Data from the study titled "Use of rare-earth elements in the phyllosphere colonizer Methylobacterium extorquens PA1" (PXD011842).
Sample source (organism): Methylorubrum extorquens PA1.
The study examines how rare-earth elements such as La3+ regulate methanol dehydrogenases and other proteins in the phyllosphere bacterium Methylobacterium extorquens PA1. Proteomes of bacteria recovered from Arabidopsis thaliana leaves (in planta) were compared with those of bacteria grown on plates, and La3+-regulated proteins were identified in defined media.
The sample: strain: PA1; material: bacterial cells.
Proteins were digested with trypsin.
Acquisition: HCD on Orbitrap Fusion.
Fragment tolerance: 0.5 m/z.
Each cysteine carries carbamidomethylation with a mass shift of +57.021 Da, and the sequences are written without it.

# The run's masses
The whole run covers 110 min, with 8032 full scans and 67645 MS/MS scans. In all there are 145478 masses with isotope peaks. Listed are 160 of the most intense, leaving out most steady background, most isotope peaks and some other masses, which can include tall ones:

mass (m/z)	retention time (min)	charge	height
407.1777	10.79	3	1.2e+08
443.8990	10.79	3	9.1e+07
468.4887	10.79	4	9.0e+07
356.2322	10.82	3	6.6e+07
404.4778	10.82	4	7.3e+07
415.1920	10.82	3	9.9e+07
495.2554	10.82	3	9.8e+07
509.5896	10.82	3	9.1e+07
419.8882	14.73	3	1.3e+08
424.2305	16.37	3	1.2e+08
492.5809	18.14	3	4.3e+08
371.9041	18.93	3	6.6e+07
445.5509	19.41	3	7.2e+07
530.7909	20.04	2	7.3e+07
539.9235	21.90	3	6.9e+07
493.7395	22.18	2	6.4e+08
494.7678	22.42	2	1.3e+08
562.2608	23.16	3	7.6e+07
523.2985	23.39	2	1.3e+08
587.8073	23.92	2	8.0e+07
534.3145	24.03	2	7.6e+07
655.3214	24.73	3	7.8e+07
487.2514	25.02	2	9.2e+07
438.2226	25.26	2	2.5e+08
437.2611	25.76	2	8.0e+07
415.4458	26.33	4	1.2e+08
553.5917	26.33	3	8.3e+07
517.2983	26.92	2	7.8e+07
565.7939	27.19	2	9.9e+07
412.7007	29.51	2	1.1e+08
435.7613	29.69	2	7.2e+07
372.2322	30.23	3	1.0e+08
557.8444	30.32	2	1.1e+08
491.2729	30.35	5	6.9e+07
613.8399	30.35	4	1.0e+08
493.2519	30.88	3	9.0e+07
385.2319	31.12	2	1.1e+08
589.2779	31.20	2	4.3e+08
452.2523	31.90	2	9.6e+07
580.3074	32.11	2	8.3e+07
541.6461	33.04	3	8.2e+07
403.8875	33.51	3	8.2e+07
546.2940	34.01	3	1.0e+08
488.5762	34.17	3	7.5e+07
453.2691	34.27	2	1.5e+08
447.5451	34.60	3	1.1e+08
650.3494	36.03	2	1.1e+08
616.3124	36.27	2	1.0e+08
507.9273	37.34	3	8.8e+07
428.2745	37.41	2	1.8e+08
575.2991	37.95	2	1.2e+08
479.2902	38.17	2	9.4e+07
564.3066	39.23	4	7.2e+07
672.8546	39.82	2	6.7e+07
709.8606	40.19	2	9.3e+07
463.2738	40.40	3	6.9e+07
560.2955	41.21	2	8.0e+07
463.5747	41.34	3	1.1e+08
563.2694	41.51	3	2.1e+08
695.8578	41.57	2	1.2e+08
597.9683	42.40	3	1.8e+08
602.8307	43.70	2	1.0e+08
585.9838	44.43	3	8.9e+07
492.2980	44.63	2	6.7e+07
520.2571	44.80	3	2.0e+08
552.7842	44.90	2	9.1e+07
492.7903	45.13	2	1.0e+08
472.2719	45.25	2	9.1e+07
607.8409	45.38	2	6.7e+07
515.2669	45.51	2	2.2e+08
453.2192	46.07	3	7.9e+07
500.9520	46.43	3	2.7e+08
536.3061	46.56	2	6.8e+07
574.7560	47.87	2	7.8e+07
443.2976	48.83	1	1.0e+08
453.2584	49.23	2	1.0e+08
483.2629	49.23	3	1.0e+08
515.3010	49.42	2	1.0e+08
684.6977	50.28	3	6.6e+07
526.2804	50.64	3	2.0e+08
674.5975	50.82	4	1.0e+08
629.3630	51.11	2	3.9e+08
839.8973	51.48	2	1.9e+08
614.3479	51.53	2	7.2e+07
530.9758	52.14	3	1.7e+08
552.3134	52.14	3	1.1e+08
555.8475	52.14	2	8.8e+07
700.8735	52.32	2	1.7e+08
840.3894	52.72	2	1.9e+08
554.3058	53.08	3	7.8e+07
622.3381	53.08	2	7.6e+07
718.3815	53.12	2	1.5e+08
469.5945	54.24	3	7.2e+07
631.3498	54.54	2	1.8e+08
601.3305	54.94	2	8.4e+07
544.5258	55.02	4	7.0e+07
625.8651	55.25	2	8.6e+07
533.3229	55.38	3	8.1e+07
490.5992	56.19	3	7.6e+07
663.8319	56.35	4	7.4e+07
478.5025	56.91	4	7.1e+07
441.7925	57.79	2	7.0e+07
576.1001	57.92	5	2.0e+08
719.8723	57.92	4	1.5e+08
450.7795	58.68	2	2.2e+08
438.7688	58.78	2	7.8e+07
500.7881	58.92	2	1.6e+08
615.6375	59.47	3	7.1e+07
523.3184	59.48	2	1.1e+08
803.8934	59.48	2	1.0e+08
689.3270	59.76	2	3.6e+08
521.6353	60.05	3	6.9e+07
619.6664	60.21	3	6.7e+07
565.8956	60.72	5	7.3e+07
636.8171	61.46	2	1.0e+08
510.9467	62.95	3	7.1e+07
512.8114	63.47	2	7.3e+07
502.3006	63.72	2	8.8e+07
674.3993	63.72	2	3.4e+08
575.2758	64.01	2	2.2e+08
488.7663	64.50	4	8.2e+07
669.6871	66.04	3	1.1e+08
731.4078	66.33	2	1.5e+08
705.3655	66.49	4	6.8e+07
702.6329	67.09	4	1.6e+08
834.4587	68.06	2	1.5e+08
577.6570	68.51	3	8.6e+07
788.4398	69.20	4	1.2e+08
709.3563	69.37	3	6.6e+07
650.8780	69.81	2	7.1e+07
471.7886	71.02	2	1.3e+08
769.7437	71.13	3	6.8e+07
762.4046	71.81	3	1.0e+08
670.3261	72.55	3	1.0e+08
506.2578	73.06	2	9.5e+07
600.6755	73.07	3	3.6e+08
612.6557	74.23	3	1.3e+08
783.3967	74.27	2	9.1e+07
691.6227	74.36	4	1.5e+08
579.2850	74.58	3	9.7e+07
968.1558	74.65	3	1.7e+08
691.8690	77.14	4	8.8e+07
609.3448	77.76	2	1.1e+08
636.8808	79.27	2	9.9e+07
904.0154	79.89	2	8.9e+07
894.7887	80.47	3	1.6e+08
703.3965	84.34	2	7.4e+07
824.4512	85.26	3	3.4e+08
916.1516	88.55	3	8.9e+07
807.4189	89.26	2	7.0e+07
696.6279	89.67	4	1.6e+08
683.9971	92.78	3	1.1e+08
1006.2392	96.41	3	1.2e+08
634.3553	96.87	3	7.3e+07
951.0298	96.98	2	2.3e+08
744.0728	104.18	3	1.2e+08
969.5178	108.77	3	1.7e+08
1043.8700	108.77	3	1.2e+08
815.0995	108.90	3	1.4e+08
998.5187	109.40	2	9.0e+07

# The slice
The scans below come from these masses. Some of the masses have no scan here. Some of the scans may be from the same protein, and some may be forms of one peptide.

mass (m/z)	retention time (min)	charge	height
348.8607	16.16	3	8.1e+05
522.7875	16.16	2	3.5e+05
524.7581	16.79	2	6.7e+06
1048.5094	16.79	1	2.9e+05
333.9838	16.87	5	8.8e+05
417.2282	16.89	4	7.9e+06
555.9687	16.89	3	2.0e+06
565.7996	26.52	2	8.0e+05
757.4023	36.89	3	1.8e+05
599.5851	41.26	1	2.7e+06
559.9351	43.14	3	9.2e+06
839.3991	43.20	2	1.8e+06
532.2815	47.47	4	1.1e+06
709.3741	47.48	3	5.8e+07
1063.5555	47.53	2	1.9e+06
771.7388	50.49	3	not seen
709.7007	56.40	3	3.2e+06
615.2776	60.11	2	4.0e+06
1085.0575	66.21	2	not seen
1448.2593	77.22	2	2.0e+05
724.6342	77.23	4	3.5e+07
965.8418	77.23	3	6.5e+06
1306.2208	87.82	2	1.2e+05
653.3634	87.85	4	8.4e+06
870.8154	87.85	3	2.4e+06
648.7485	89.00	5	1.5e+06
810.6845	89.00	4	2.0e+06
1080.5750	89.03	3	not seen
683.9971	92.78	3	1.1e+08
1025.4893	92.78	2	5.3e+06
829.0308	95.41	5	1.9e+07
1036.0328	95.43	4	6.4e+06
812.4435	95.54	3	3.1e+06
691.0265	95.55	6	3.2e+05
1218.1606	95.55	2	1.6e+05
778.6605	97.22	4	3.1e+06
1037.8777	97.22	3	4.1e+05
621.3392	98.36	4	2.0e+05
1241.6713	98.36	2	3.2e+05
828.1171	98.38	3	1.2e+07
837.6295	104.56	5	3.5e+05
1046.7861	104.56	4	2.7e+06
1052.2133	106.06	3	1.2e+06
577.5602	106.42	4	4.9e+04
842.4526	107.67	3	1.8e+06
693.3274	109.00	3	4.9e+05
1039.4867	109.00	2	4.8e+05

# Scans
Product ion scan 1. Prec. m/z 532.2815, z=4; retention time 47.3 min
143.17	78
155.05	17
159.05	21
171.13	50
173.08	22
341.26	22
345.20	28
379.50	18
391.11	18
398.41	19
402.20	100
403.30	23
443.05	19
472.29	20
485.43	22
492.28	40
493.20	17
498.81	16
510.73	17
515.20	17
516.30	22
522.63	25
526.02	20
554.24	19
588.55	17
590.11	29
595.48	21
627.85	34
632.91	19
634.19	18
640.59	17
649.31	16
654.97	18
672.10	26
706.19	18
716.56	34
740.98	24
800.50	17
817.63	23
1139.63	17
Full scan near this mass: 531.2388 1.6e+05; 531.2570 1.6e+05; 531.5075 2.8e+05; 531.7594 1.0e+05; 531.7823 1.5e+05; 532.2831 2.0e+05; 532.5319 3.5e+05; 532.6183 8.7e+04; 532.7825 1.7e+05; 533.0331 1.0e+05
Peptide: AVMVVHNETATGVTSNIGAVR (good)
Peak labels: y3 (345.20); y3++ (173.08); y4 (402.20); y5 (515.20); y7 (716.56); y8 (817.63); b2 (171.13); b14++ (706.19); y8-NH3 (800.50); a2 (143.17); a5 (472.29); y4 iso1 (403.30)

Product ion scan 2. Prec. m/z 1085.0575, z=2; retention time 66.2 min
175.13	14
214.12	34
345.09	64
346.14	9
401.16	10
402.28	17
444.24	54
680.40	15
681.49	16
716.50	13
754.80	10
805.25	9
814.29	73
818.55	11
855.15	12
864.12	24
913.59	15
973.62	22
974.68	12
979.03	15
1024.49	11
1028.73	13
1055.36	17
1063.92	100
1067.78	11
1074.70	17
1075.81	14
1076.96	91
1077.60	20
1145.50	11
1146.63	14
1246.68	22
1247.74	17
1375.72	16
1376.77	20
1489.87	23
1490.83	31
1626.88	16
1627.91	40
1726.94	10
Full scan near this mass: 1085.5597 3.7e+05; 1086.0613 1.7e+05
Against scan 1, the neutral mass is about 43.00 Da heavier. Recurring here: that scan's y4 and y7. Moved by the same mass: that scan's b2 to 214.12.
Peptide: [Carbamyl]-AVMVVHNETATGVTSNIGAVR (fair)
Peak labels: y1 (175.13); y4 (402.28); y7 (716.50); y10 (973.62); y11 (1074.70); y12 (1145.50); y13 (1246.68); y14 (1375.72); y15 (1489.87); y16 (1626.88); y16++ (814.29); b2 (214.12); b4 (444.24); b6 (680.40); b9 (1024.49); b10-H2O (1077.60); b3 or y3 (345.09); precursor-NH3++ (1076.96); y10 iso1 (974.68); y11 iso1 (1075.81); y13 iso1 (1247.74)

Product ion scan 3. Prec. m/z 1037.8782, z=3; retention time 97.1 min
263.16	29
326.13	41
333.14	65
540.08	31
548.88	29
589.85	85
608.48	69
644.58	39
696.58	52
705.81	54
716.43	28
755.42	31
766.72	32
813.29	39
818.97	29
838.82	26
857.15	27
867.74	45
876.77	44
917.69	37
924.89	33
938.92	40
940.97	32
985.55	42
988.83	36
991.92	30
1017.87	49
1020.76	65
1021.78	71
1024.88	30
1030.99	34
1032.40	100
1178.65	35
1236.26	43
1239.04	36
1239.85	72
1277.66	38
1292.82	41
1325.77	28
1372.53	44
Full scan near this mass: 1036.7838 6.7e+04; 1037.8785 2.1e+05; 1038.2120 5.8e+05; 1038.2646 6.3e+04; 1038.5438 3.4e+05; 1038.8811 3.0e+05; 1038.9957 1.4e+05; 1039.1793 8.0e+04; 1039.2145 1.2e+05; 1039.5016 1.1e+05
Peptide: AIDAAGHPALLFVDGVSSIGSLPFKADEWK (good)
Peak labels: y2 (333.14); y8 (1020.76); y11 (1277.66); y23++ (1239.04); b10 (917.69); b14++ (696.58); b27++ (1325.77)

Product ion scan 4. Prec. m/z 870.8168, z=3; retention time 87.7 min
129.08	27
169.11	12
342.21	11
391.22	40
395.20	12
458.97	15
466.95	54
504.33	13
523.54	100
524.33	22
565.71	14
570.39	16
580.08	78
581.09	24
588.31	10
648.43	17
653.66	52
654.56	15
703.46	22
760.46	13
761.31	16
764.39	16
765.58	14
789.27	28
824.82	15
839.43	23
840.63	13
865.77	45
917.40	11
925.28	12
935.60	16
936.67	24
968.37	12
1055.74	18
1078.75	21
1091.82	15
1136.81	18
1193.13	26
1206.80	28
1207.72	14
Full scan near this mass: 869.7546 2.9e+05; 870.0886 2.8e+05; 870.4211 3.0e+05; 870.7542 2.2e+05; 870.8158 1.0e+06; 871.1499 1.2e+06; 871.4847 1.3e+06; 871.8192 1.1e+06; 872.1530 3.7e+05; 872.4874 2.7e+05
Peptide: KAIDAAGHPALLFVDGVSSIGSLPFK (firm)
Peak labels: y3 (391.22); y4 (504.33); y6 (648.43); y7 (761.31); y9 (935.60); y11 (1091.82); y12 (1206.80); b6 (570.39); b8 (764.39); b10++ (466.95); b11++ (523.54); b12++ (580.08); b15++ (760.46); b16++ (789.27); y1-H2O (129.08); b13++ or y13++ (653.66); y12 iso1 (1207.72)

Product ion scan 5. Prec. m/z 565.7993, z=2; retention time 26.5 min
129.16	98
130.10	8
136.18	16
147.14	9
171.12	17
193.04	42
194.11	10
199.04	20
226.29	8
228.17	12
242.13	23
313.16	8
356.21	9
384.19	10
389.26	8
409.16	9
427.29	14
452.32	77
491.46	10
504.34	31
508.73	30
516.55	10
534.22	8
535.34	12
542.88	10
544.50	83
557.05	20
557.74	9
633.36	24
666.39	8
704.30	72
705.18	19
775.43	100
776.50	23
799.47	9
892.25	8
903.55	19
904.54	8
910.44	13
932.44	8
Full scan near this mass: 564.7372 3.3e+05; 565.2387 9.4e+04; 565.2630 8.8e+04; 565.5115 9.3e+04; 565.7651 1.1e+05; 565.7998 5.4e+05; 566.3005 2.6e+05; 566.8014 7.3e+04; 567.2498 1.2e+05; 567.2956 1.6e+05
Peptide: [Carbamyl]-ALKAAEGQSGR (fair)
Peak labels: y5 (504.34); y6 (633.36); y7 (704.30); y8 (775.43); y9 (903.55); y9++ (452.32); b2 (228.17); b3 (356.21); b4 (427.29); b7-H2O (666.39); precursor-H2O++ (557.05); y7 iso1 (705.18); y8 iso1 (776.50); y9 iso1 (904.54)

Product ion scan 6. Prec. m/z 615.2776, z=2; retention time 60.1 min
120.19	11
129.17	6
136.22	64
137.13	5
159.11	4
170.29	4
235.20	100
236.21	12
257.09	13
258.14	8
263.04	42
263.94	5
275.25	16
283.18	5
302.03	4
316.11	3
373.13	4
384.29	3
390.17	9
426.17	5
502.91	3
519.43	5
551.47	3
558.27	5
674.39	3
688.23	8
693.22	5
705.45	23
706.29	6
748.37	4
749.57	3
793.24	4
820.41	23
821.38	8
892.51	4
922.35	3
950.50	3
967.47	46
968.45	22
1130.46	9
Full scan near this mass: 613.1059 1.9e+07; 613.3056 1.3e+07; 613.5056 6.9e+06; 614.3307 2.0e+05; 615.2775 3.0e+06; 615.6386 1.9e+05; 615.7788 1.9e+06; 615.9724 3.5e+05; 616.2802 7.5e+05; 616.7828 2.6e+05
Peptide: VYFDWEDQK (firm)
Peak labels: y2 (275.25); y3 (390.17); y4 (519.43); y5 (705.45); y6 (820.41); y7 (967.47); y8 (1130.46); b2 (263.04); y1-H2O (129.17); y2-H2O (257.09); y3-NH3 (373.13); y5-NH3 (688.23); y7-NH3 (950.50); b5-H2O (693.22); a2 (235.20); imm F (120.19); imm Y (136.22); imm W (159.11); y5 iso1 (706.29); y6 iso1 (821.38); y7 iso1 (968.45)

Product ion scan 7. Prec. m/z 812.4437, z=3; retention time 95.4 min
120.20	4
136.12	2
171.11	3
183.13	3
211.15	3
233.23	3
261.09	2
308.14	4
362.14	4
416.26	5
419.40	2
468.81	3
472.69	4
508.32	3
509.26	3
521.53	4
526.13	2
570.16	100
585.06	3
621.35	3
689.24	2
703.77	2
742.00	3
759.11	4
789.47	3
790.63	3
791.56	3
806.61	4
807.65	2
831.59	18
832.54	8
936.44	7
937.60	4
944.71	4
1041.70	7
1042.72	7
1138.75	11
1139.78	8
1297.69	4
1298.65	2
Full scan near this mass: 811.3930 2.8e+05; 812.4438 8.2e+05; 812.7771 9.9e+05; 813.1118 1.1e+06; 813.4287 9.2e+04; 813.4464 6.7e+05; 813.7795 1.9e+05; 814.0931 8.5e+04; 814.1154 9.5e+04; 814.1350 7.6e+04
Peptide: KQNPTGYFPYTPPLPLLYGLR (good)
Peak labels: y4 (508.32); y5 (621.35); y7 (831.59); y7++ (416.26); y8 (944.71); y9 (1041.70); y9++ (521.53); y10 (1138.75); y10++ (570.16); b7 (789.47); b8 (936.44); b8++ (468.81); b11 (1297.69); imm F (120.20); imm Y (136.12); y7 iso1 (832.54); b8 iso1 (937.60); y10 iso1 (1139.78); b11 iso1 (1298.65)

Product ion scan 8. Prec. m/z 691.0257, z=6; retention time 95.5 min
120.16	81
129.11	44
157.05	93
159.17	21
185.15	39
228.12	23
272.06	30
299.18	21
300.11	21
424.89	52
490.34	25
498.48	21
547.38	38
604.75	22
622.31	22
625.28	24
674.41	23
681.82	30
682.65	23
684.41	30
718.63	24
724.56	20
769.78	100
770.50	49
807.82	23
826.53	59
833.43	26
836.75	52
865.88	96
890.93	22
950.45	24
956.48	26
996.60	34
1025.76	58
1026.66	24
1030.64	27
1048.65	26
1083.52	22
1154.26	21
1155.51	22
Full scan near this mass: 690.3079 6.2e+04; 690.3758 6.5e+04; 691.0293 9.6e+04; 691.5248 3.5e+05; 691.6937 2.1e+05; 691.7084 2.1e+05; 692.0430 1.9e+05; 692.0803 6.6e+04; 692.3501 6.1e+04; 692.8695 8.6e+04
Peptide: AIDAAGHPALLFVDGVSSIGSLPFKADEWKVDCAIAGSQK (good)
Peak labels: y5 (490.34); y7 (674.41); y10 (1048.65); y12++ (681.82); y18++ (1025.76); y21++ (1154.26); y21+++ (769.78); y22+++ (807.82); y23+++ (836.75); y24+++ (865.88); b2 (185.15); b3 (300.11); b11 (1030.64); y1-H2O (129.11); a2 (157.05); a3 (272.06); imm F (120.16); imm W (159.17)

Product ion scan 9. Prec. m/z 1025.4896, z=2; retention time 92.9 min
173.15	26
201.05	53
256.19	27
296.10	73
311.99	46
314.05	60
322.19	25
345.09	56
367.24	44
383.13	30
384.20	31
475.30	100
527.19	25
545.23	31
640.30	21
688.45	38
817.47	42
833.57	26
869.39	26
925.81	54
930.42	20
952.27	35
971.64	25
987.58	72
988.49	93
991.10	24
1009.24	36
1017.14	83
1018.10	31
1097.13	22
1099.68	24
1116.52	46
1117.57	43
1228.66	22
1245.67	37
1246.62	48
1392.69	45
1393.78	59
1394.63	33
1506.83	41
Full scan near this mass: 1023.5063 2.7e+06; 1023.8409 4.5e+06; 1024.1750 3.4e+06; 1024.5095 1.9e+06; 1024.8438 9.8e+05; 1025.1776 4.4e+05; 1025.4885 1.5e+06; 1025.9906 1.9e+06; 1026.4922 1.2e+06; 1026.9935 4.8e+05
Peptide: EALACLFEEGLENVYHR (firm)
Peak labels: y3 (475.30); y5 (688.45); y6 (817.47); y7 (930.42); y8 (987.58); y9 (1116.52); y10 (1245.67); y11 (1392.69); y13++ (833.57); y14++ (869.39); y15++ (925.81); b2 (201.05); b5 (545.23); y10-NH3 (1228.66); b4-H2O (367.24); b5-H2O (527.19); b6-H2O (640.30); a2 (173.15)

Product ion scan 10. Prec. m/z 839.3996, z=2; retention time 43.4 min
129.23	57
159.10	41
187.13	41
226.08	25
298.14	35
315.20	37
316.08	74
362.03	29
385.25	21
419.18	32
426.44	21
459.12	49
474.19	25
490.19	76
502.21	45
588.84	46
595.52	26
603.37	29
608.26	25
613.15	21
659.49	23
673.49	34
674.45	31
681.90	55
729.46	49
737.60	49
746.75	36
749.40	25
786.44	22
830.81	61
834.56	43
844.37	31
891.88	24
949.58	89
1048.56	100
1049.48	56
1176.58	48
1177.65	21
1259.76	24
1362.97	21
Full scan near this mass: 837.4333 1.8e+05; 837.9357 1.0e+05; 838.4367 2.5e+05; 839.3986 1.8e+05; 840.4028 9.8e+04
Relative to scan 8, this peptide measures about 2463.33 Da lighter. Shared peaks include scan 8's y5, y7, y10 and y12++.
Peptide: ADEWKVDCAIAGSQK (firm)
Peak labels: y3 (362.03); y4 (419.18); y5 (490.19); y6 (603.37); y7 (674.45); y8 (834.56); y9 (949.58); y10 (1048.56); y11 (1176.58); y11++ (588.84); y12 (1362.97); y12++ (681.90); y13++ (746.75); b2 (187.13); b3 (316.08); b4 (502.21); b6 (729.46); b7 (844.37); b11 (1259.76); b3-H2O (298.14); b5-NH3 (613.15); a4 (474.19); precursor-H2O++ (830.81); y10 iso1 (1049.48); y11 iso1 (1177.65)

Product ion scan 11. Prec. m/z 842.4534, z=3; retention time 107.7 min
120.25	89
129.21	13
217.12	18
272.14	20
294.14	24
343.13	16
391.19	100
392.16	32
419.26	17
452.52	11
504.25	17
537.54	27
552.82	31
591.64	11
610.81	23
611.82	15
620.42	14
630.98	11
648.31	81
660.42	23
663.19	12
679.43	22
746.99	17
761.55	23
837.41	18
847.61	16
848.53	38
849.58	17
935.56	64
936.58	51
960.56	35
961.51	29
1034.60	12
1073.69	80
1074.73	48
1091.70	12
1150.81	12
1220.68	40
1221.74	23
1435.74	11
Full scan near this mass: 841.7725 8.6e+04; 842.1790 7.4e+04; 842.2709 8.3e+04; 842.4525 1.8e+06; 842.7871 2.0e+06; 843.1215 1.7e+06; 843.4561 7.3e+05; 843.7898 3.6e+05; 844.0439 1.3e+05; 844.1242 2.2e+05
Peptide: [Carbamyl]-AIDAAGHPALLFVDGVSSIGSLPFK (tentative)
Peak labels: y2 (294.14); y3 (391.19); y4 (504.25); y5 (591.64); y6 (648.31); y7 (761.55); y8 (848.53); y9 (935.56); y10 (1034.60); y11 (1091.70); b3 (343.13); b7 (679.43); b9 (847.61); b10 (960.56); b11 (1073.69); b11++ (537.54); b12 (1220.68); b12++ (610.81); b13++ (660.42); y1-H2O (129.21); y14-NH3 (1435.74); imm F (120.25); y3 iso1 (392.16); y8 iso1 (849.58); b11 iso1 (1074.73); b12 iso1 (1221.74)

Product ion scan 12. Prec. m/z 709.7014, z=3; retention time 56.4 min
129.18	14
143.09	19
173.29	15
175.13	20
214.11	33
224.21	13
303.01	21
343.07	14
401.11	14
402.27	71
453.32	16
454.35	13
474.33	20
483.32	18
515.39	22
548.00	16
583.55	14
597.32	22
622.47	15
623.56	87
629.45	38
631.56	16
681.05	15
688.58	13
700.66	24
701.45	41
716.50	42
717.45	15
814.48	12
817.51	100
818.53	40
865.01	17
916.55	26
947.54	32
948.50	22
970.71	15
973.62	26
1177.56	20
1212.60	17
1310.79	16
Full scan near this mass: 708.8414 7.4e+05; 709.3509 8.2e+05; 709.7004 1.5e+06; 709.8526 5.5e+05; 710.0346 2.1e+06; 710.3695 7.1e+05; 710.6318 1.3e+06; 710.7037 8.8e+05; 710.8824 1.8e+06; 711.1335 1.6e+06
Compared with scan 1, this peptide measures about 0.99 Da heavier. Shared peaks include that scan's y3++, y4, y5, y7 and y8.
Peptide: AVMVVHN[Deamidated]ETATGVTSNIGAVR (good)
Peak labels: y1 (175.13); y3++ (173.29); y4 (402.27); y5 (515.39); y6 (629.45); y7 (716.50); y8 (817.51); y9 (916.55); y10 (973.62); y13++ (623.56); y14++ (688.58); y16++ (814.48); b13 (1310.79); b12-H2O++ (597.32); a2 (143.09); y7 iso1 (717.45); y8 iso1 (818.53)

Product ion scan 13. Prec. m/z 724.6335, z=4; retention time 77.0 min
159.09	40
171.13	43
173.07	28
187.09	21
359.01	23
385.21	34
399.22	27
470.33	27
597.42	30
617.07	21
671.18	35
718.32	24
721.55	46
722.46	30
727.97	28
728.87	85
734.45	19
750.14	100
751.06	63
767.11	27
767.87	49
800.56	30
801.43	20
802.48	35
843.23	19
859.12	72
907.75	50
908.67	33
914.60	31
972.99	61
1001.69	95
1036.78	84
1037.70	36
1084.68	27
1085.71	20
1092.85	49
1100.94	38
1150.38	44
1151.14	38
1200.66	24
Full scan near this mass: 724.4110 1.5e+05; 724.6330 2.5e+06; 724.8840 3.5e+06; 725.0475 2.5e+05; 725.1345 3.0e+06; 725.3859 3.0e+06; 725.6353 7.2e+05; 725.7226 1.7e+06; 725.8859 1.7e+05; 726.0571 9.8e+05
Peptide: LGLDVVVQEEEWGTGAKPEKIEEALR (firm)
Peak labels: y3 (359.01); y5 (617.07); y9 (1084.68); y13++ (721.55); y14++ (750.14); y15++ (843.23); y16++ (907.75); y18++ (1036.78); y19++ (1100.94); y19+++ (734.45); y20++ (1150.38); y20+++ (767.11); b2 (171.13); b4 (399.22); b6 (597.42); b13++ (727.97); y4-H2O or a5 (470.33); imm W (159.09); y9 iso1 (1085.71)

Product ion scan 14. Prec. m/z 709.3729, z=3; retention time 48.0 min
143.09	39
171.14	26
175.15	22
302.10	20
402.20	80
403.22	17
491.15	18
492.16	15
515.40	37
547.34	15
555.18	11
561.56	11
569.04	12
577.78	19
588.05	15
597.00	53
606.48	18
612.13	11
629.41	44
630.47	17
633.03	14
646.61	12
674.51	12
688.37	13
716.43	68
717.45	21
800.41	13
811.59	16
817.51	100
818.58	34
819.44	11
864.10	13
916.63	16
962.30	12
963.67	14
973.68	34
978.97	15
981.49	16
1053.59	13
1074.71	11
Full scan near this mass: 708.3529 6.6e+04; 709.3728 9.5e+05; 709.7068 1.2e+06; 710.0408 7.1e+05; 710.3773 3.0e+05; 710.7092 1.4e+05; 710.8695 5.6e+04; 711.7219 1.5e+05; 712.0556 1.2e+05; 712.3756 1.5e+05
Same neutral mass as scan 1, in a different charge state. Shared peaks include scan 1's b2, y4, y5, y7 and y8.
Peptide: AVMVVHNETATGVTSNIGAVR (firm)
Peak labels: y1 (175.15); y4 (402.20); y5 (515.40); y6 (629.41); y7 (716.43); y8 (817.51); y9 (916.63); y10 (973.68); y11 (1074.71); y14++ (688.37); y19++ (978.97); b2 (171.14); b3 (302.10); b9 (981.49); b11++ (577.78); y8-NH3 (800.41); b12-H2O++ (597.00); a2 (143.09); y4 iso1 (403.22); y6 iso1 (630.47); y7 iso1 (717.45); y8 iso1 (818.58)

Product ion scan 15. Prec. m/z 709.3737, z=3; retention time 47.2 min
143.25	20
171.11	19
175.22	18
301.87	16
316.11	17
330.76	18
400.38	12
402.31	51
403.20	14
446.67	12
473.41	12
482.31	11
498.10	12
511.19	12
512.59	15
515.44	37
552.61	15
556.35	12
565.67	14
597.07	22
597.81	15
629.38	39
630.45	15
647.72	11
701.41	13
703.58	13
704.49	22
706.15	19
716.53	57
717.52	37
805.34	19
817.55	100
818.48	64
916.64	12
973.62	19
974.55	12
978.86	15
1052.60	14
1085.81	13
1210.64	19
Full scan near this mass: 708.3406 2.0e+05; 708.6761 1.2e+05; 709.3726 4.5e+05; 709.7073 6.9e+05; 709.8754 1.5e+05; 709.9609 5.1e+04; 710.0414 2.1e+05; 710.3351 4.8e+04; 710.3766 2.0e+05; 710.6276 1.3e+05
Same neutral mass as scan 1, in a different charge state and at about the same time. The peaks in common include scan 1's b2, b14++, y4, y5, y7 and y8.
Peptide: AVMVVHNETATGVTSNIGAVR (firm)
Peak labels: y1 (175.22); y4 (402.31); y5 (515.44); y6 (629.38); y7 (716.53); y8 (817.55); y9 (916.64); y10 (973.62); y19++ (978.86); b2 (171.11); b10 (1052.60); b12 (1210.64); b14++ (706.15); b5-H2O (482.31); b12-H2O++ (597.07); a2 (143.25); precursor-H2O+++ (703.58); y4 iso1 (403.20); y6 iso1 (630.45); y8 iso1 (818.48); y10 iso1 (974.55)

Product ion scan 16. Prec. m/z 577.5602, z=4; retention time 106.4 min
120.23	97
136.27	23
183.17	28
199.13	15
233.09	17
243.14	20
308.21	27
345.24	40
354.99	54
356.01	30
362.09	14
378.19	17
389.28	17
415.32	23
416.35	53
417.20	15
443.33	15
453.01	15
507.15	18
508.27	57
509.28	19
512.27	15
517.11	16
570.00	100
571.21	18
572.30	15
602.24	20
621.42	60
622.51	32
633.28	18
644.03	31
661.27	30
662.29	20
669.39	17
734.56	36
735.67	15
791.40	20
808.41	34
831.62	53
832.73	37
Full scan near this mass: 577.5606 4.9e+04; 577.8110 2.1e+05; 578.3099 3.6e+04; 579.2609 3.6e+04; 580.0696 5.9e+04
Relative to scan 7, the neutral mass is about 128.10 Da lighter. The peaks in common include that scan's y4, y5, y7, y7++ and y10++. Shifted by that mass: scan 7's b7 to 661.27 (b6 here), b8 to 808.41 (b7 here).
Peptide: QNPTGYFPYTPPLPLLYGLR (good)
Peak labels: y3 (345.24); y4 (508.27); y5 (621.42); y6 (734.56); y7 (831.62); y7++ (416.35); y10++ (570.00); b2 (243.14); b6 (661.27); b7 (808.41); b7-NH3 (791.40); a6 (633.28); imm F (120.23); y4 iso1 (509.28); y5 iso1 (622.51); y6 iso1 (735.67)

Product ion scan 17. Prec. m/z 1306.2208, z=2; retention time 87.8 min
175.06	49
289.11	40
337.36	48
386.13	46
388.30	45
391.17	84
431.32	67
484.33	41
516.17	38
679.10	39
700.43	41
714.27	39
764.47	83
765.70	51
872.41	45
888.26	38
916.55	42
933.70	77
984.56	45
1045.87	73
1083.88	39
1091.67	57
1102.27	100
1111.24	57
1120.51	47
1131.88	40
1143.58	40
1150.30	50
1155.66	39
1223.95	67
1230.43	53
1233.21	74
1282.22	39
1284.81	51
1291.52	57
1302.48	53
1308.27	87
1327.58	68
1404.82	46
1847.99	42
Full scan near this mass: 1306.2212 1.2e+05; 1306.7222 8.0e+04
Peptide: KAIDAAGHPALLFVDGVSSIGSLPFK at M+1 (speculative)
Peak labels: y3 (391.17); y11 (1091.67); b8 (764.47); b14 (1404.82)

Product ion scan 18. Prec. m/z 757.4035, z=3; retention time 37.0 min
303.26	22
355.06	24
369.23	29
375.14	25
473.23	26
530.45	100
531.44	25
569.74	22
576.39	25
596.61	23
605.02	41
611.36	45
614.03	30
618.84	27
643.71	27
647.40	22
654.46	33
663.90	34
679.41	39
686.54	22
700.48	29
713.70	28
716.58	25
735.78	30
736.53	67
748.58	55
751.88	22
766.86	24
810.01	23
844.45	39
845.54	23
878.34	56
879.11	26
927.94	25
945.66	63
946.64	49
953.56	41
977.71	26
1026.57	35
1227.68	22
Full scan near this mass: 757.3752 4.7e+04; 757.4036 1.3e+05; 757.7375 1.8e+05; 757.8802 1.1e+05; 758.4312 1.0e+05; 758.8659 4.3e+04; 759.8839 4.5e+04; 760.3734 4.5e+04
Peptide: AVM[Oxidation]VVHNETATGVTSNIGAVRK (good)
Peak labels: y2 (303.26); y5 (530.45); y6 (643.71); y8 (844.45); y9 (945.66); y17++ (878.34); y18++ (927.94); y18+++ (618.84); b12++ (614.03); b11-H2O++ (576.39); b12-H2O++ (605.02); b13-H2O++ (654.46); b15-H2O++ (748.58); y4 or y9++ (473.23); precursor-H2O+++ (751.88); y5 iso1 (531.44); y8 iso1 (845.54)

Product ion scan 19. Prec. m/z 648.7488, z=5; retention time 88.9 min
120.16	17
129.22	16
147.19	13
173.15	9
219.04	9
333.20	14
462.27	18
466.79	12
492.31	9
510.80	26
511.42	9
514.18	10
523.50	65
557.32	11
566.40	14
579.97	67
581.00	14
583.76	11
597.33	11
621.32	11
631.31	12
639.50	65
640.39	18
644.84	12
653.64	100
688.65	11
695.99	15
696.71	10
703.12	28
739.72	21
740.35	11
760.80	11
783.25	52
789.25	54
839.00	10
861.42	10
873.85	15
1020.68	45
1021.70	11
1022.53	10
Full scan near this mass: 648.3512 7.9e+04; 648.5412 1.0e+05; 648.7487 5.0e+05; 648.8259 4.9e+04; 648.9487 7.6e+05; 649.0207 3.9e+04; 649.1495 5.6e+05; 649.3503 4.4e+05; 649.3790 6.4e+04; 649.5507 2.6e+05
Compared with scan 3, this peptide measures about 128.09 Da heavier. Recurring here: that scan's y2 and y8. Moved by the same mass, divided by the ion's charge: that scan's b14++ to 760.80 (b15++ here).
Peptide: KAIDAAGHPALLFVDGVSSIGSLPFKADEWK (firm)
Peak labels: y1 (147.19); y2 (333.20); y3 (462.27); y8 (1020.68); y8++ (510.80); y11++ (639.50); y12++ (695.99); y13++ (739.72); y14++ (783.25); b9 (861.42); b10++ (466.79); b11++ (523.50); b12++ (579.97); b13++ (653.64); b15++ (760.80); b16++ (789.25); y1-H2O (129.22); y5-NH3 (631.31); b14++ or b22+++ (703.12); imm F (120.16); y8 iso1 (1021.70)

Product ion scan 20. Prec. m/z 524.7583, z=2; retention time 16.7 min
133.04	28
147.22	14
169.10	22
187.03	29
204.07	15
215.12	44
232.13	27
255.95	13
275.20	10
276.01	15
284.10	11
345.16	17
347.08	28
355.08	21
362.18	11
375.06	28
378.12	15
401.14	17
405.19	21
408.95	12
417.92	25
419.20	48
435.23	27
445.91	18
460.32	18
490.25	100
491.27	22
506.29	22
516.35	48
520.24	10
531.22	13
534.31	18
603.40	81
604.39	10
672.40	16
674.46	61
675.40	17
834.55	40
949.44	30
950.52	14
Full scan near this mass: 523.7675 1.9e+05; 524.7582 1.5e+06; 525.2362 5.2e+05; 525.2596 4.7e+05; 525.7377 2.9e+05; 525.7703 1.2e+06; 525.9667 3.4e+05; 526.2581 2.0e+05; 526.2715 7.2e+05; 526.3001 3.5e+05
Against scan 10, this peptide measures about 629.28 Da lighter. Shared peaks include that scan's y3, y4, y5, y6, y7, y8 and y9. Moved by the same mass: that scan's b7 to 215.12 (b2 here).
Peptide: VDCAIAGSQK (firm)
Peak labels: y1 (147.22); y2 (275.20); y3 (362.18); y4 (419.20); y5 (490.25); y6 (603.40); y7 (674.46); y8 (834.55); y8++ (417.92); y9 (949.44); b2 (215.12); b3 (375.06); y3-NH3 (345.16); y4-H2O (401.14); a2 (187.03); a3 (347.08); y5 iso1 (491.27); y6 iso1 (604.39); y7 iso1 (675.40); y9 iso1 (950.52)

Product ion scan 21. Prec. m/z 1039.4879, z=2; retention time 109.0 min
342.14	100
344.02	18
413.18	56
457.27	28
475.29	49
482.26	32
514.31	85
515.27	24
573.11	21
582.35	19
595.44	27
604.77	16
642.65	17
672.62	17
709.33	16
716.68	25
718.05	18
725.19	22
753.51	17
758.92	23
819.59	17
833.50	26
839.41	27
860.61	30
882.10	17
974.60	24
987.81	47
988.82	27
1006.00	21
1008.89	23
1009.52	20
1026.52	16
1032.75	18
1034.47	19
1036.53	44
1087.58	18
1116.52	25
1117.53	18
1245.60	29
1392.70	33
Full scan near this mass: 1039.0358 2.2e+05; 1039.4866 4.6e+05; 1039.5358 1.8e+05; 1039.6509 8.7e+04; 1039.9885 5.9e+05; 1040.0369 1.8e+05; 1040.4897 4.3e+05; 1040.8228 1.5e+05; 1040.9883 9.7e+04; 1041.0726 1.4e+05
Relative to scan 9, the neutral mass is about 28.00 Da heavier. Shared peaks include scan 9's y3, y9, y10 and y11. Moved by the same mass: scan 9's b5 to 573.11.
Peptide: [Formyl]-EALACLFEEGLENVYHR (good)
Peak labels: y3 (475.29); y9 (1116.52); y10 (1245.60); y11 (1392.70); y12++ (753.51); b3 (342.14); b4 (413.18); b5 (573.11); b7 (833.50); y3-H2O (457.27); y9 iso1 (1117.53)

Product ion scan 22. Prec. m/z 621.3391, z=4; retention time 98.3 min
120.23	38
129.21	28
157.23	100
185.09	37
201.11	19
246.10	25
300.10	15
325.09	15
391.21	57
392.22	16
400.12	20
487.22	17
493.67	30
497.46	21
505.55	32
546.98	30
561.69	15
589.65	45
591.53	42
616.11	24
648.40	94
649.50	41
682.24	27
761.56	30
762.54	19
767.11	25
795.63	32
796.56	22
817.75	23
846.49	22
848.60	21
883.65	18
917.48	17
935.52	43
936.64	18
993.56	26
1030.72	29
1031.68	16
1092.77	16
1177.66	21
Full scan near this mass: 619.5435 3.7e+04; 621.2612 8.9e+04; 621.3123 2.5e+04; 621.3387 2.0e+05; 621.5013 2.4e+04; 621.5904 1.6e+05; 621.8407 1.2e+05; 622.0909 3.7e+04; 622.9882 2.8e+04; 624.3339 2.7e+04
Relative to scan 4, the neutral mass is about 128.10 Da lighter. Shared peaks include scan 4's y3, y6, y7 and y9.
Peptide: AIDAAGHPALLFVDGVSSIGSLPFK (good)
Peak labels: y3 (391.21); y5 (591.53); y6 (648.40); y6++ (325.09); y7 (761.56); y8 (848.60); y9 (935.52); y23+++ (767.11); b2 (185.09); b3 (300.10); b10 (917.48); b11 (1030.72); b12 (1177.66); b12++ (589.65); y1-H2O (129.21); a2 (157.23); imm F (120.23); y3 iso1 (392.22); y6 iso1 (649.50); y7 iso1 (762.54); y9 iso1 (936.64); b11 iso1 (1031.68)

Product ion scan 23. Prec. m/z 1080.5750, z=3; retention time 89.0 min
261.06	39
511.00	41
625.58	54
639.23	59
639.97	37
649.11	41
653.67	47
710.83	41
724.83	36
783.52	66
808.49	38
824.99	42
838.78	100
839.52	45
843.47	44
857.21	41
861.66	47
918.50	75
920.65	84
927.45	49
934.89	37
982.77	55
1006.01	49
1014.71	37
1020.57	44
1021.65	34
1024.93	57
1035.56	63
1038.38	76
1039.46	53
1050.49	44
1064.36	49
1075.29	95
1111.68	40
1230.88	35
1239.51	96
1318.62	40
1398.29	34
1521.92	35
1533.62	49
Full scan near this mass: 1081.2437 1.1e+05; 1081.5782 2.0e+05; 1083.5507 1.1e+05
The same neutral mass as scan 19, in a different charge state and at about the same time. The peaks in common include that scan's b13++, y8 and y8++.
Peptide: KAIDAAGHPALLFVDGVSSIGSLPFKADEWK (tentative)
Peak labels: y8 (1020.57); y8++ (511.00); y17++ (918.50); b13++ (653.67); b17++ (838.78); b9-H2O (843.47); y8 iso1 (1021.65)

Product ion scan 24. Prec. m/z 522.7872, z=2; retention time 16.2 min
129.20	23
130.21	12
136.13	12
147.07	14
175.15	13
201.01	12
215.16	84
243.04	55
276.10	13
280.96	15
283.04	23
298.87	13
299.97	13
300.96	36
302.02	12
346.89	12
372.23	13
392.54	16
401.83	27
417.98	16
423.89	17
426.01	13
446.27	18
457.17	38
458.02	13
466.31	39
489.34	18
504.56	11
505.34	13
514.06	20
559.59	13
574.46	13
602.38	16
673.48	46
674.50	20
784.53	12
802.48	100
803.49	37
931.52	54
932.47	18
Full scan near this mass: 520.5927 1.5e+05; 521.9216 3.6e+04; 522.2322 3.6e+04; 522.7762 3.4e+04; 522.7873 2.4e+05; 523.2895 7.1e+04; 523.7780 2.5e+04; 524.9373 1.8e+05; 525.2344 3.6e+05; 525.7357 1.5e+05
Peptide: IEEALRADK (firm)
Peak labels: y1 (147.07); y4 (489.34); y5 (602.38); y6 (673.48); y7 (802.48); y7++ (401.83); y8 (931.52); y8++ (466.31); b2 (243.04); b3 (372.23); y1-H2O (129.20); a2 (215.16); precursor-H2O++ (514.06); y6 iso1 (674.50); y7 iso1 (803.49); y8 iso1 (932.47)

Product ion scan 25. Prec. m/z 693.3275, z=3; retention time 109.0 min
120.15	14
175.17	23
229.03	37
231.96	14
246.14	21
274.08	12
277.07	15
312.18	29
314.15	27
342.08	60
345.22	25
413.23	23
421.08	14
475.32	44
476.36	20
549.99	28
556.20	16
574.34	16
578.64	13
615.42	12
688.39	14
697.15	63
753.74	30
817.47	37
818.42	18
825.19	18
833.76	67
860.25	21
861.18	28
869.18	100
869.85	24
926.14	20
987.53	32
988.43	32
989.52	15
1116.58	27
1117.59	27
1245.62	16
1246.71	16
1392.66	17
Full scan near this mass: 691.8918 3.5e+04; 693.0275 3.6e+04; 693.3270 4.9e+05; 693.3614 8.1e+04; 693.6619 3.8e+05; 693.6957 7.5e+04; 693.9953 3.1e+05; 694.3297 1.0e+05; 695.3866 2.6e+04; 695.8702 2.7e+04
Same neutral mass as scan 21, at another charge and at about the same time. The peaks in common include scan 21's b3, b4, y3, y9, y10, y11 and y12++.
Peptide: [Formyl]-EALACLFEEGLENVYHR (good)
Peak labels: y1 (175.17); y2 (312.18); y3 (475.32); y4 (574.34); y5 (688.39); y6 (817.47); y8 (987.53); y9 (1116.58); y10 (1245.62); y11 (1392.66); y11++ (697.15); y12++ (753.74); y13++ (833.76); y14++ (869.18); b2 (229.03); b3 (342.08); b4 (413.23); a3 (314.15); y9-H2O++ or y13-H2O+++ (549.99); imm F (120.15); y6 iso1 (818.42); y10 iso1 (1246.71)

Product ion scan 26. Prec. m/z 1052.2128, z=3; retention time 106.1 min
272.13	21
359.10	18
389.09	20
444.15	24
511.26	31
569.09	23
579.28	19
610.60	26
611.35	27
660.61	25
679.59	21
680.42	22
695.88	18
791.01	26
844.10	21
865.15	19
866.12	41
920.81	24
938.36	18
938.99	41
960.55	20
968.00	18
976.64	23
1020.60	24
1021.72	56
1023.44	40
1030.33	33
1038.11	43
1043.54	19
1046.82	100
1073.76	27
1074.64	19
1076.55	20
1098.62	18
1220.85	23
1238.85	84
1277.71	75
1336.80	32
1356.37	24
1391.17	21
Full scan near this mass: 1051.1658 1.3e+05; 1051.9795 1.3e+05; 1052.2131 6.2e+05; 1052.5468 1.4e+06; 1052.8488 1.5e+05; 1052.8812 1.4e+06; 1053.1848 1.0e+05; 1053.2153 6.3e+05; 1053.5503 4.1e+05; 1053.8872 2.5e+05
Peptide: none found

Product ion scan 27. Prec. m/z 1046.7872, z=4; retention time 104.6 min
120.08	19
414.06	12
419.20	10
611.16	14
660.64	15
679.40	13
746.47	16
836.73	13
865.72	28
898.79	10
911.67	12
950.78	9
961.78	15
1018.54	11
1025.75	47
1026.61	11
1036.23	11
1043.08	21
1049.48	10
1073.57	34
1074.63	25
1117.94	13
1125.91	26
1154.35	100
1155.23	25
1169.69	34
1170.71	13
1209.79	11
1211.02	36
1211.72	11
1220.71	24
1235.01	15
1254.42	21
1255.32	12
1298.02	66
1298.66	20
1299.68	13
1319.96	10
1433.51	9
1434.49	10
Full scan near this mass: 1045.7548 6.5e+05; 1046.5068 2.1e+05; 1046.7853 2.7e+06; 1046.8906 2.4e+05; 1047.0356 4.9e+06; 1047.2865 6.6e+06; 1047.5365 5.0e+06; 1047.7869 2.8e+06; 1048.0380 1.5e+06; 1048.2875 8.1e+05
Peptide: [Carbamyl]-AIDAAGHPALLFVDGVSSIGSLPFKADEWKVDCAIAGSQK (speculative)
Peak labels: y4 (419.20); y18++ (1025.75); y20++ (1125.91); y21++ (1154.35); y22++ (1211.02); y24++ (1298.02); y24+++ (865.72); y27++ (1433.51); y33+++ (1169.69); b4 (414.06); b7 (679.40); b11 (1073.57); b12 (1220.71); b12++ (611.16); b13++ (660.64); b32+++ (1117.94); b15++ or y13++ (746.47); y23+++ or b25+++ (836.73); y25+++ or b27+++ (898.79); y23++ or b25++ (1254.42); b13 or y38+++ (1319.96); imm F (120.08); b11 iso1 (1074.63)

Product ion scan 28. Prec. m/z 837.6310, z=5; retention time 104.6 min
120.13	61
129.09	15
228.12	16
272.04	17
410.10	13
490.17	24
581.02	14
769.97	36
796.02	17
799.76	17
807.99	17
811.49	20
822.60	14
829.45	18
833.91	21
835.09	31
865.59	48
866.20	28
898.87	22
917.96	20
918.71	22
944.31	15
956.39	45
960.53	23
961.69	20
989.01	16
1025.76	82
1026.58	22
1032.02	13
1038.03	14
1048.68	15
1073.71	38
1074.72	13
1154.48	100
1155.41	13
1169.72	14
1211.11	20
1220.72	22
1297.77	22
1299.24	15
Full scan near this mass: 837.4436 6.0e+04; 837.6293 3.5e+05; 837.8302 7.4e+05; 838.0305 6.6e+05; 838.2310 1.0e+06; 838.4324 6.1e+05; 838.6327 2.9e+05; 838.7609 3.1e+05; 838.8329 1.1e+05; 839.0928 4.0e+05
Peptide: [Carbamyl]-AIDAAGHPALLFVDGVSSIGSLPFKADEWKVDCAIAGSQK (speculative)
Peak labels: y5 (490.17); y10 (1048.68); y18++ (1025.76); y21++ (1154.48); y21+++ (769.97); y22++ (1211.11); y24++ (1297.77); y24+++ (865.59); y28+++ (989.01); y29+++ (1038.03); b2 (228.12); b10 (960.53); b11 (1073.71); b12 (1220.72); b16++ (796.02); y1-H2O (129.09); b9-H2O (829.45); y25+++ or b27+++ (898.87); imm F (120.13); b11 iso1 (1074.72)

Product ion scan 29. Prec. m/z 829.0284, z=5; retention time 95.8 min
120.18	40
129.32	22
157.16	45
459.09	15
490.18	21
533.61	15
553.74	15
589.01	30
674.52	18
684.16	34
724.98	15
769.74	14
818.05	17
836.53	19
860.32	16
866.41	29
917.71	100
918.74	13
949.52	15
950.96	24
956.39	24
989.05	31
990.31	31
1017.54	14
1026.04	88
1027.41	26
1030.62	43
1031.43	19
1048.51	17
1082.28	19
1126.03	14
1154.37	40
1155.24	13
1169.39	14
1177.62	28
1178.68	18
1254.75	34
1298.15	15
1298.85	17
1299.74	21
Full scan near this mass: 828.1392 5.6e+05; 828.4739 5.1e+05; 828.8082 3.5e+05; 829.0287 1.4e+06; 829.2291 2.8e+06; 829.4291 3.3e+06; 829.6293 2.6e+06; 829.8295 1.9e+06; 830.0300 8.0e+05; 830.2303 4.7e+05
Same neutral mass as scan 8, in a different charge state and at about the same time. Shared peaks include scan 8's b11, y5, y7, y10, y21++ and y23+++.
Peptide: AIDAAGHPALLFVDGVSSIGSLPFKADEWKVDCAIAGSQK (good)
Peak labels: y5 (490.18); y7 (674.52); y9 (949.52); y10 (1048.51); y11++ (589.01); y19++ (1082.28); y20++ (1126.03); y21++ (1154.37); y23+++ (836.53); y28+++ (989.05); b11 (1030.62); b12 (1177.62); b15++ (724.98); b17++ (818.05); b21++ (990.31); a2 (157.16); y26+++ or b10 (917.71); imm F (120.18); b11 iso1 (1031.43); b12 iso1 (1178.68)

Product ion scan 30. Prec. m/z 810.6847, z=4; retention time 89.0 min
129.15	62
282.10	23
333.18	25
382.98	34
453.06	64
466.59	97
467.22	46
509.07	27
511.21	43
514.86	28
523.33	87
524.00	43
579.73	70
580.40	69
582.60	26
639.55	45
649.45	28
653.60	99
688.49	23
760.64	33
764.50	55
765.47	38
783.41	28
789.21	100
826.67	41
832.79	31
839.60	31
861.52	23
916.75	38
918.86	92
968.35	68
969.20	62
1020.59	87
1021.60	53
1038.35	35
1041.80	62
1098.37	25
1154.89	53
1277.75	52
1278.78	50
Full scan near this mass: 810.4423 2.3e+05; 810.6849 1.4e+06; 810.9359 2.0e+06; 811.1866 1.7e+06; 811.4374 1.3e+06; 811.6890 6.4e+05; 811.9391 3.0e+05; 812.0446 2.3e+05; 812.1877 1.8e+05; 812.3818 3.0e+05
The same neutral mass as scan 19, at another charge and at about the same time. Recurring here: that scan's b10++, b11++, b13++, b15++, b16++, y2, y8 and y11++.
Peptide: KAIDAAGHPALLFVDGVSSIGSLPFKADEWK (good)
Peak labels: y2 (333.18); y8 (1020.59); y11 (1277.75); y11++ (639.55); y15++ (832.79); y17++ (918.86); y18++ (968.35); y19++ (1041.80); y20++ (1098.37); y21++ (1154.89); y30+++ (1038.35); b8 (764.50); b8++ (382.98); b9 (861.52); b10++ (467.22); b11++ (523.33); b13++ (653.60); b15++ (760.64); b16++ (789.21); y1-H2O (129.15); b18-H2O+++ (582.60); b19-H2O++ (916.75); b20-H2O+++ or b20-NH3+++ (649.45); y8 iso1 (1021.60); y11 iso1 (1278.78)

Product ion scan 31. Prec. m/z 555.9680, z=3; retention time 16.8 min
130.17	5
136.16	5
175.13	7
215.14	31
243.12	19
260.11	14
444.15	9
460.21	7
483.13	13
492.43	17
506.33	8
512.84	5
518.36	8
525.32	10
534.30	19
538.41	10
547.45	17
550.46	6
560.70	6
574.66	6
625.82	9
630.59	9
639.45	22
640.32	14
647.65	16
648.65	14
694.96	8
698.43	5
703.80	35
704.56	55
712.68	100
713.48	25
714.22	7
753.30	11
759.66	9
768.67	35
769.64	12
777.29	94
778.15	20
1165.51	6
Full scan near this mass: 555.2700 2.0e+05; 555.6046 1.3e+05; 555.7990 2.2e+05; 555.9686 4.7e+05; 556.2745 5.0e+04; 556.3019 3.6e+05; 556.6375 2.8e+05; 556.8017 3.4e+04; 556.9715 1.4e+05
Relative to scan 24, this peptide measures about 621.32 Da heavier. Recurring here: that scan's b2. Moved by the same mass, divided by the ion's charge: scan 24's y1 to 768.67 (y6 here), y7++ to 712.68 (y12++ here), y8++ to 777.29 (y13++ here).
Peptide: IEEALRADKNHEIK (firm)
Peak labels: y2 (260.11); y6 (768.67); y11++ (647.65); y12++ (712.68); y13++ (777.29); y13+++ (518.36); b2 (243.12); b11++ (639.45); b12++ (703.80); y1-NH3 (130.17); b5-H2O (538.41); b11-H2O++ (630.59); b12-H2O++ (694.96); a2 (215.14); y6 iso1 (769.64)

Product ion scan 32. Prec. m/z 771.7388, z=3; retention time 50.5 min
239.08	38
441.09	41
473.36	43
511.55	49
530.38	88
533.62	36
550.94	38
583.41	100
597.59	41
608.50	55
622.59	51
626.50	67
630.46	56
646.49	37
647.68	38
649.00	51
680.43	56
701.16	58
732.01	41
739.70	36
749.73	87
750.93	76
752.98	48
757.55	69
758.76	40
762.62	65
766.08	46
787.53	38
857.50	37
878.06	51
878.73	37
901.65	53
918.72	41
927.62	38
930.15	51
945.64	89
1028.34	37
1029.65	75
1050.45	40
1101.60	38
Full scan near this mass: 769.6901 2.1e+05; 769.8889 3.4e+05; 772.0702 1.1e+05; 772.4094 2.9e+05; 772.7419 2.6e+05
Peptide: [Carbamyl]-AVM[Oxidation]VVHNETATGVTSNIGAVRK (speculative)
Peak labels: y4 (473.36); y5 (530.38); y7 (757.55); y9 (945.64); y11 (1101.60); y17++ (878.06); y18++ (927.62); y20++ (1050.45); precursor-H2O+++ (766.08)

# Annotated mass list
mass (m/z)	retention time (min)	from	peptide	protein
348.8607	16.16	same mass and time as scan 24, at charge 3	IEEALRADK	Serine--glyoxylate aminotransferase (A0AAX3WMZ9)
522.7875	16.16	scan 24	IEEALRADK	Serine--glyoxylate aminotransferase (A0AAX3WMZ9)
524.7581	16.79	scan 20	VDCAIAGSQK	Serine--glyoxylate aminotransferase (A0AAX3WMZ9)
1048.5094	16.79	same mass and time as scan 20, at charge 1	VDCAIAGSQK	Serine--glyoxylate aminotransferase (A0AAX3WMZ9)
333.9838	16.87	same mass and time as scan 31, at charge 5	IEEALRADKNHEIK	Serine--glyoxylate aminotransferase (A0AAX3WMZ9)
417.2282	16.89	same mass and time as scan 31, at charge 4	IEEALRADKNHEIK	Serine--glyoxylate aminotransferase (A0AAX3WMZ9)
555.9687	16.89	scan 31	IEEALRADKNHEIK	Serine--glyoxylate aminotransferase (A0AAX3WMZ9)
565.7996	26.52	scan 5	[Carbamyl]-ALKAAEGQSGR (uncertain)	Serine--glyoxylate aminotransferase (A0AAX3WMZ9), if the peptide is right
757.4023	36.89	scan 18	AVM[Oxidation]VVHNETATGVTSNIGAVRK	Serine--glyoxylate aminotransferase (A0AAX3WMZ9)
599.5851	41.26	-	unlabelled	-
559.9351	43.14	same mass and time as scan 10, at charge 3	ADEWKVDCAIAGSQK	Serine--glyoxylate aminotransferase (A0AAX3WMZ9)
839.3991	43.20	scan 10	ADEWKVDCAIAGSQK	Serine--glyoxylate aminotransferase (A0AAX3WMZ9)
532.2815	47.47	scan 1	AVMVVHNETATGVTSNIGAVR	Serine--glyoxylate aminotransferase (A0AAX3WMZ9)
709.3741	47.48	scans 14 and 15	AVMVVHNETATGVTSNIGAVR	Serine--glyoxylate aminotransferase (A0AAX3WMZ9)
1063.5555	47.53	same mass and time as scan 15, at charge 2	AVMVVHNETATGVTSNIGAVR	Serine--glyoxylate aminotransferase (A0AAX3WMZ9)
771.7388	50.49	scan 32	[Carbamyl]-AVM[Oxidation]VVHNETATGVTSNIGAVRK (only a guess)	Serine--glyoxylate aminotransferase (A0AAX3WMZ9), if the peptide is right
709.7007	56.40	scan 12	AVMVVHN[Deamidated]ETATGVTSNIGAVR	Serine--glyoxylate aminotransferase (A0AAX3WMZ9)
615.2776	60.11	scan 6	VYFDWEDQK	Serine--glyoxylate aminotransferase (A0AAX3WMZ9)
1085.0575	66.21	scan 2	[Carbamyl]-AVMVVHNETATGVTSNIGAVR (uncertain)	Serine--glyoxylate aminotransferase (A0AAX3WMZ9), if the peptide is right
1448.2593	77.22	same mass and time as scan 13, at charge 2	LGLDVVVQEEEWGTGAKPEKIEEALR	Serine--glyoxylate aminotransferase (A0AAX3WMZ9)
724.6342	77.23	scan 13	LGLDVVVQEEEWGTGAKPEKIEEALR	Serine--glyoxylate aminotransferase (A0AAX3WMZ9)
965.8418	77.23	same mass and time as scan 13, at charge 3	LGLDVVVQEEEWGTGAKPEKIEEALR	Serine--glyoxylate aminotransferase (A0AAX3WMZ9)
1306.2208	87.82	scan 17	KAIDAAGHPALLFVDGVSSIGSLPFK at M+1 (only a guess)	Serine--glyoxylate aminotransferase (A0AAX3WMZ9), if the peptide is right
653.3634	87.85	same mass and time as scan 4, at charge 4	KAIDAAGHPALLFVDGVSSIGSLPFK	Serine--glyoxylate aminotransferase (A0AAX3WMZ9)
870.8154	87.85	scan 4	KAIDAAGHPALLFVDGVSSIGSLPFK	Serine--glyoxylate aminotransferase (A0AAX3WMZ9)
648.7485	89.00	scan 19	KAIDAAGHPALLFVDGVSSIGSLPFKADEWK	Serine--glyoxylate aminotransferase (A0AAX3WMZ9)
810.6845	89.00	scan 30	KAIDAAGHPALLFVDGVSSIGSLPFKADEWK	Serine--glyoxylate aminotransferase (A0AAX3WMZ9)
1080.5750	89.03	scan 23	KAIDAAGHPALLFVDGVSSIGSLPFKADEWK (uncertain)	Serine--glyoxylate aminotransferase (A0AAX3WMZ9), if the peptide is right
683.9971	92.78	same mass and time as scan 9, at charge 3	EALACLFEEGLENVYHR	Serine--glyoxylate aminotransferase (A0AAX3WMZ9)
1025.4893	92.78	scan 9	EALACLFEEGLENVYHR	Serine--glyoxylate aminotransferase (A0AAX3WMZ9)
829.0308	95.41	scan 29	AIDAAGHPALLFVDGVSSIGSLPFKADEWKVDCAIAGSQK	Serine--glyoxylate aminotransferase (A0AAX3WMZ9)
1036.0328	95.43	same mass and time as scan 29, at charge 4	AIDAAGHPALLFVDGVSSIGSLPFKADEWKVDCAIAGSQK	Serine--glyoxylate aminotransferase (A0AAX3WMZ9)
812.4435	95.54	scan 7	KQNPTGYFPYTPPLPLLYGLR	Serine--glyoxylate aminotransferase (A0AAX3WMZ9)
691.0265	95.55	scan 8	AIDAAGHPALLFVDGVSSIGSLPFKADEWKVDCAIAGSQK	Serine--glyoxylate aminotransferase (A0AAX3WMZ9)
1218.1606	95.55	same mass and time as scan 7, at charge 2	KQNPTGYFPYTPPLPLLYGLR	Serine--glyoxylate aminotransferase (A0AAX3WMZ9)
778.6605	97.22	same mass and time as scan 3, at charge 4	AIDAAGHPALLFVDGVSSIGSLPFKADEWK	Serine--glyoxylate aminotransferase (A0AAX3WMZ9)
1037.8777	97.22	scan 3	AIDAAGHPALLFVDGVSSIGSLPFKADEWK	Serine--glyoxylate aminotransferase (A0AAX3WMZ9)
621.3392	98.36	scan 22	AIDAAGHPALLFVDGVSSIGSLPFK	Serine--glyoxylate aminotransferase (A0AAX3WMZ9)
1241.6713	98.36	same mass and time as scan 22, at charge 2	AIDAAGHPALLFVDGVSSIGSLPFK	Serine--glyoxylate aminotransferase (A0AAX3WMZ9)
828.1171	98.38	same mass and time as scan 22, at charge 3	AIDAAGHPALLFVDGVSSIGSLPFK	Serine--glyoxylate aminotransferase (A0AAX3WMZ9)
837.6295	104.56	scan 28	[Carbamyl]-AIDAAGHPALLFVDGVSSIGSLPFKADEWKVDCAIAGSQK (only a guess)	Serine--glyoxylate aminotransferase (A0AAX3WMZ9), if the peptide is right
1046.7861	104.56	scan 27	[Carbamyl]-AIDAAGHPALLFVDGVSSIGSLPFKADEWKVDCAIAGSQK (only a guess)	Serine--glyoxylate aminotransferase (A0AAX3WMZ9), if the peptide is right
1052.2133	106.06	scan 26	unlabelled	-
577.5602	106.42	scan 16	QNPTGYFPYTPPLPLLYGLR	Serine--glyoxylate aminotransferase (A0AAX3WMZ9)
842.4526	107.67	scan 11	[Carbamyl]-AIDAAGHPALLFVDGVSSIGSLPFK (only a guess)	Serine--glyoxylate aminotransferase (A0AAX3WMZ9), if the peptide is right
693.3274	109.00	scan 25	[Formyl]-EALACLFEEGLENVYHR	Serine--glyoxylate aminotransferase (A0AAX3WMZ9)
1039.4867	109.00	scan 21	[Formyl]-EALACLFEEGLENVYHR	Serine--glyoxylate aminotransferase (A0AAX3WMZ9)

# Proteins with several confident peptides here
- Scans 1, 3, 4, 6, 7, 8, 9, 10, 12, 13, 14, 15, 16, 18, 19, 20, 21, 22, 24, 25, 29, 30 and 31: 16 peptides of Serine--glyoxylate aminotransferase (KEC54_10185, A0AAX3WMZ9, Methylorubrum extorquens). These scans cover residues 106-201 and 235-281 of its 402 residues. Scans 2, 5, 11, 17, 23, 27, 28 and 32 may belong here too.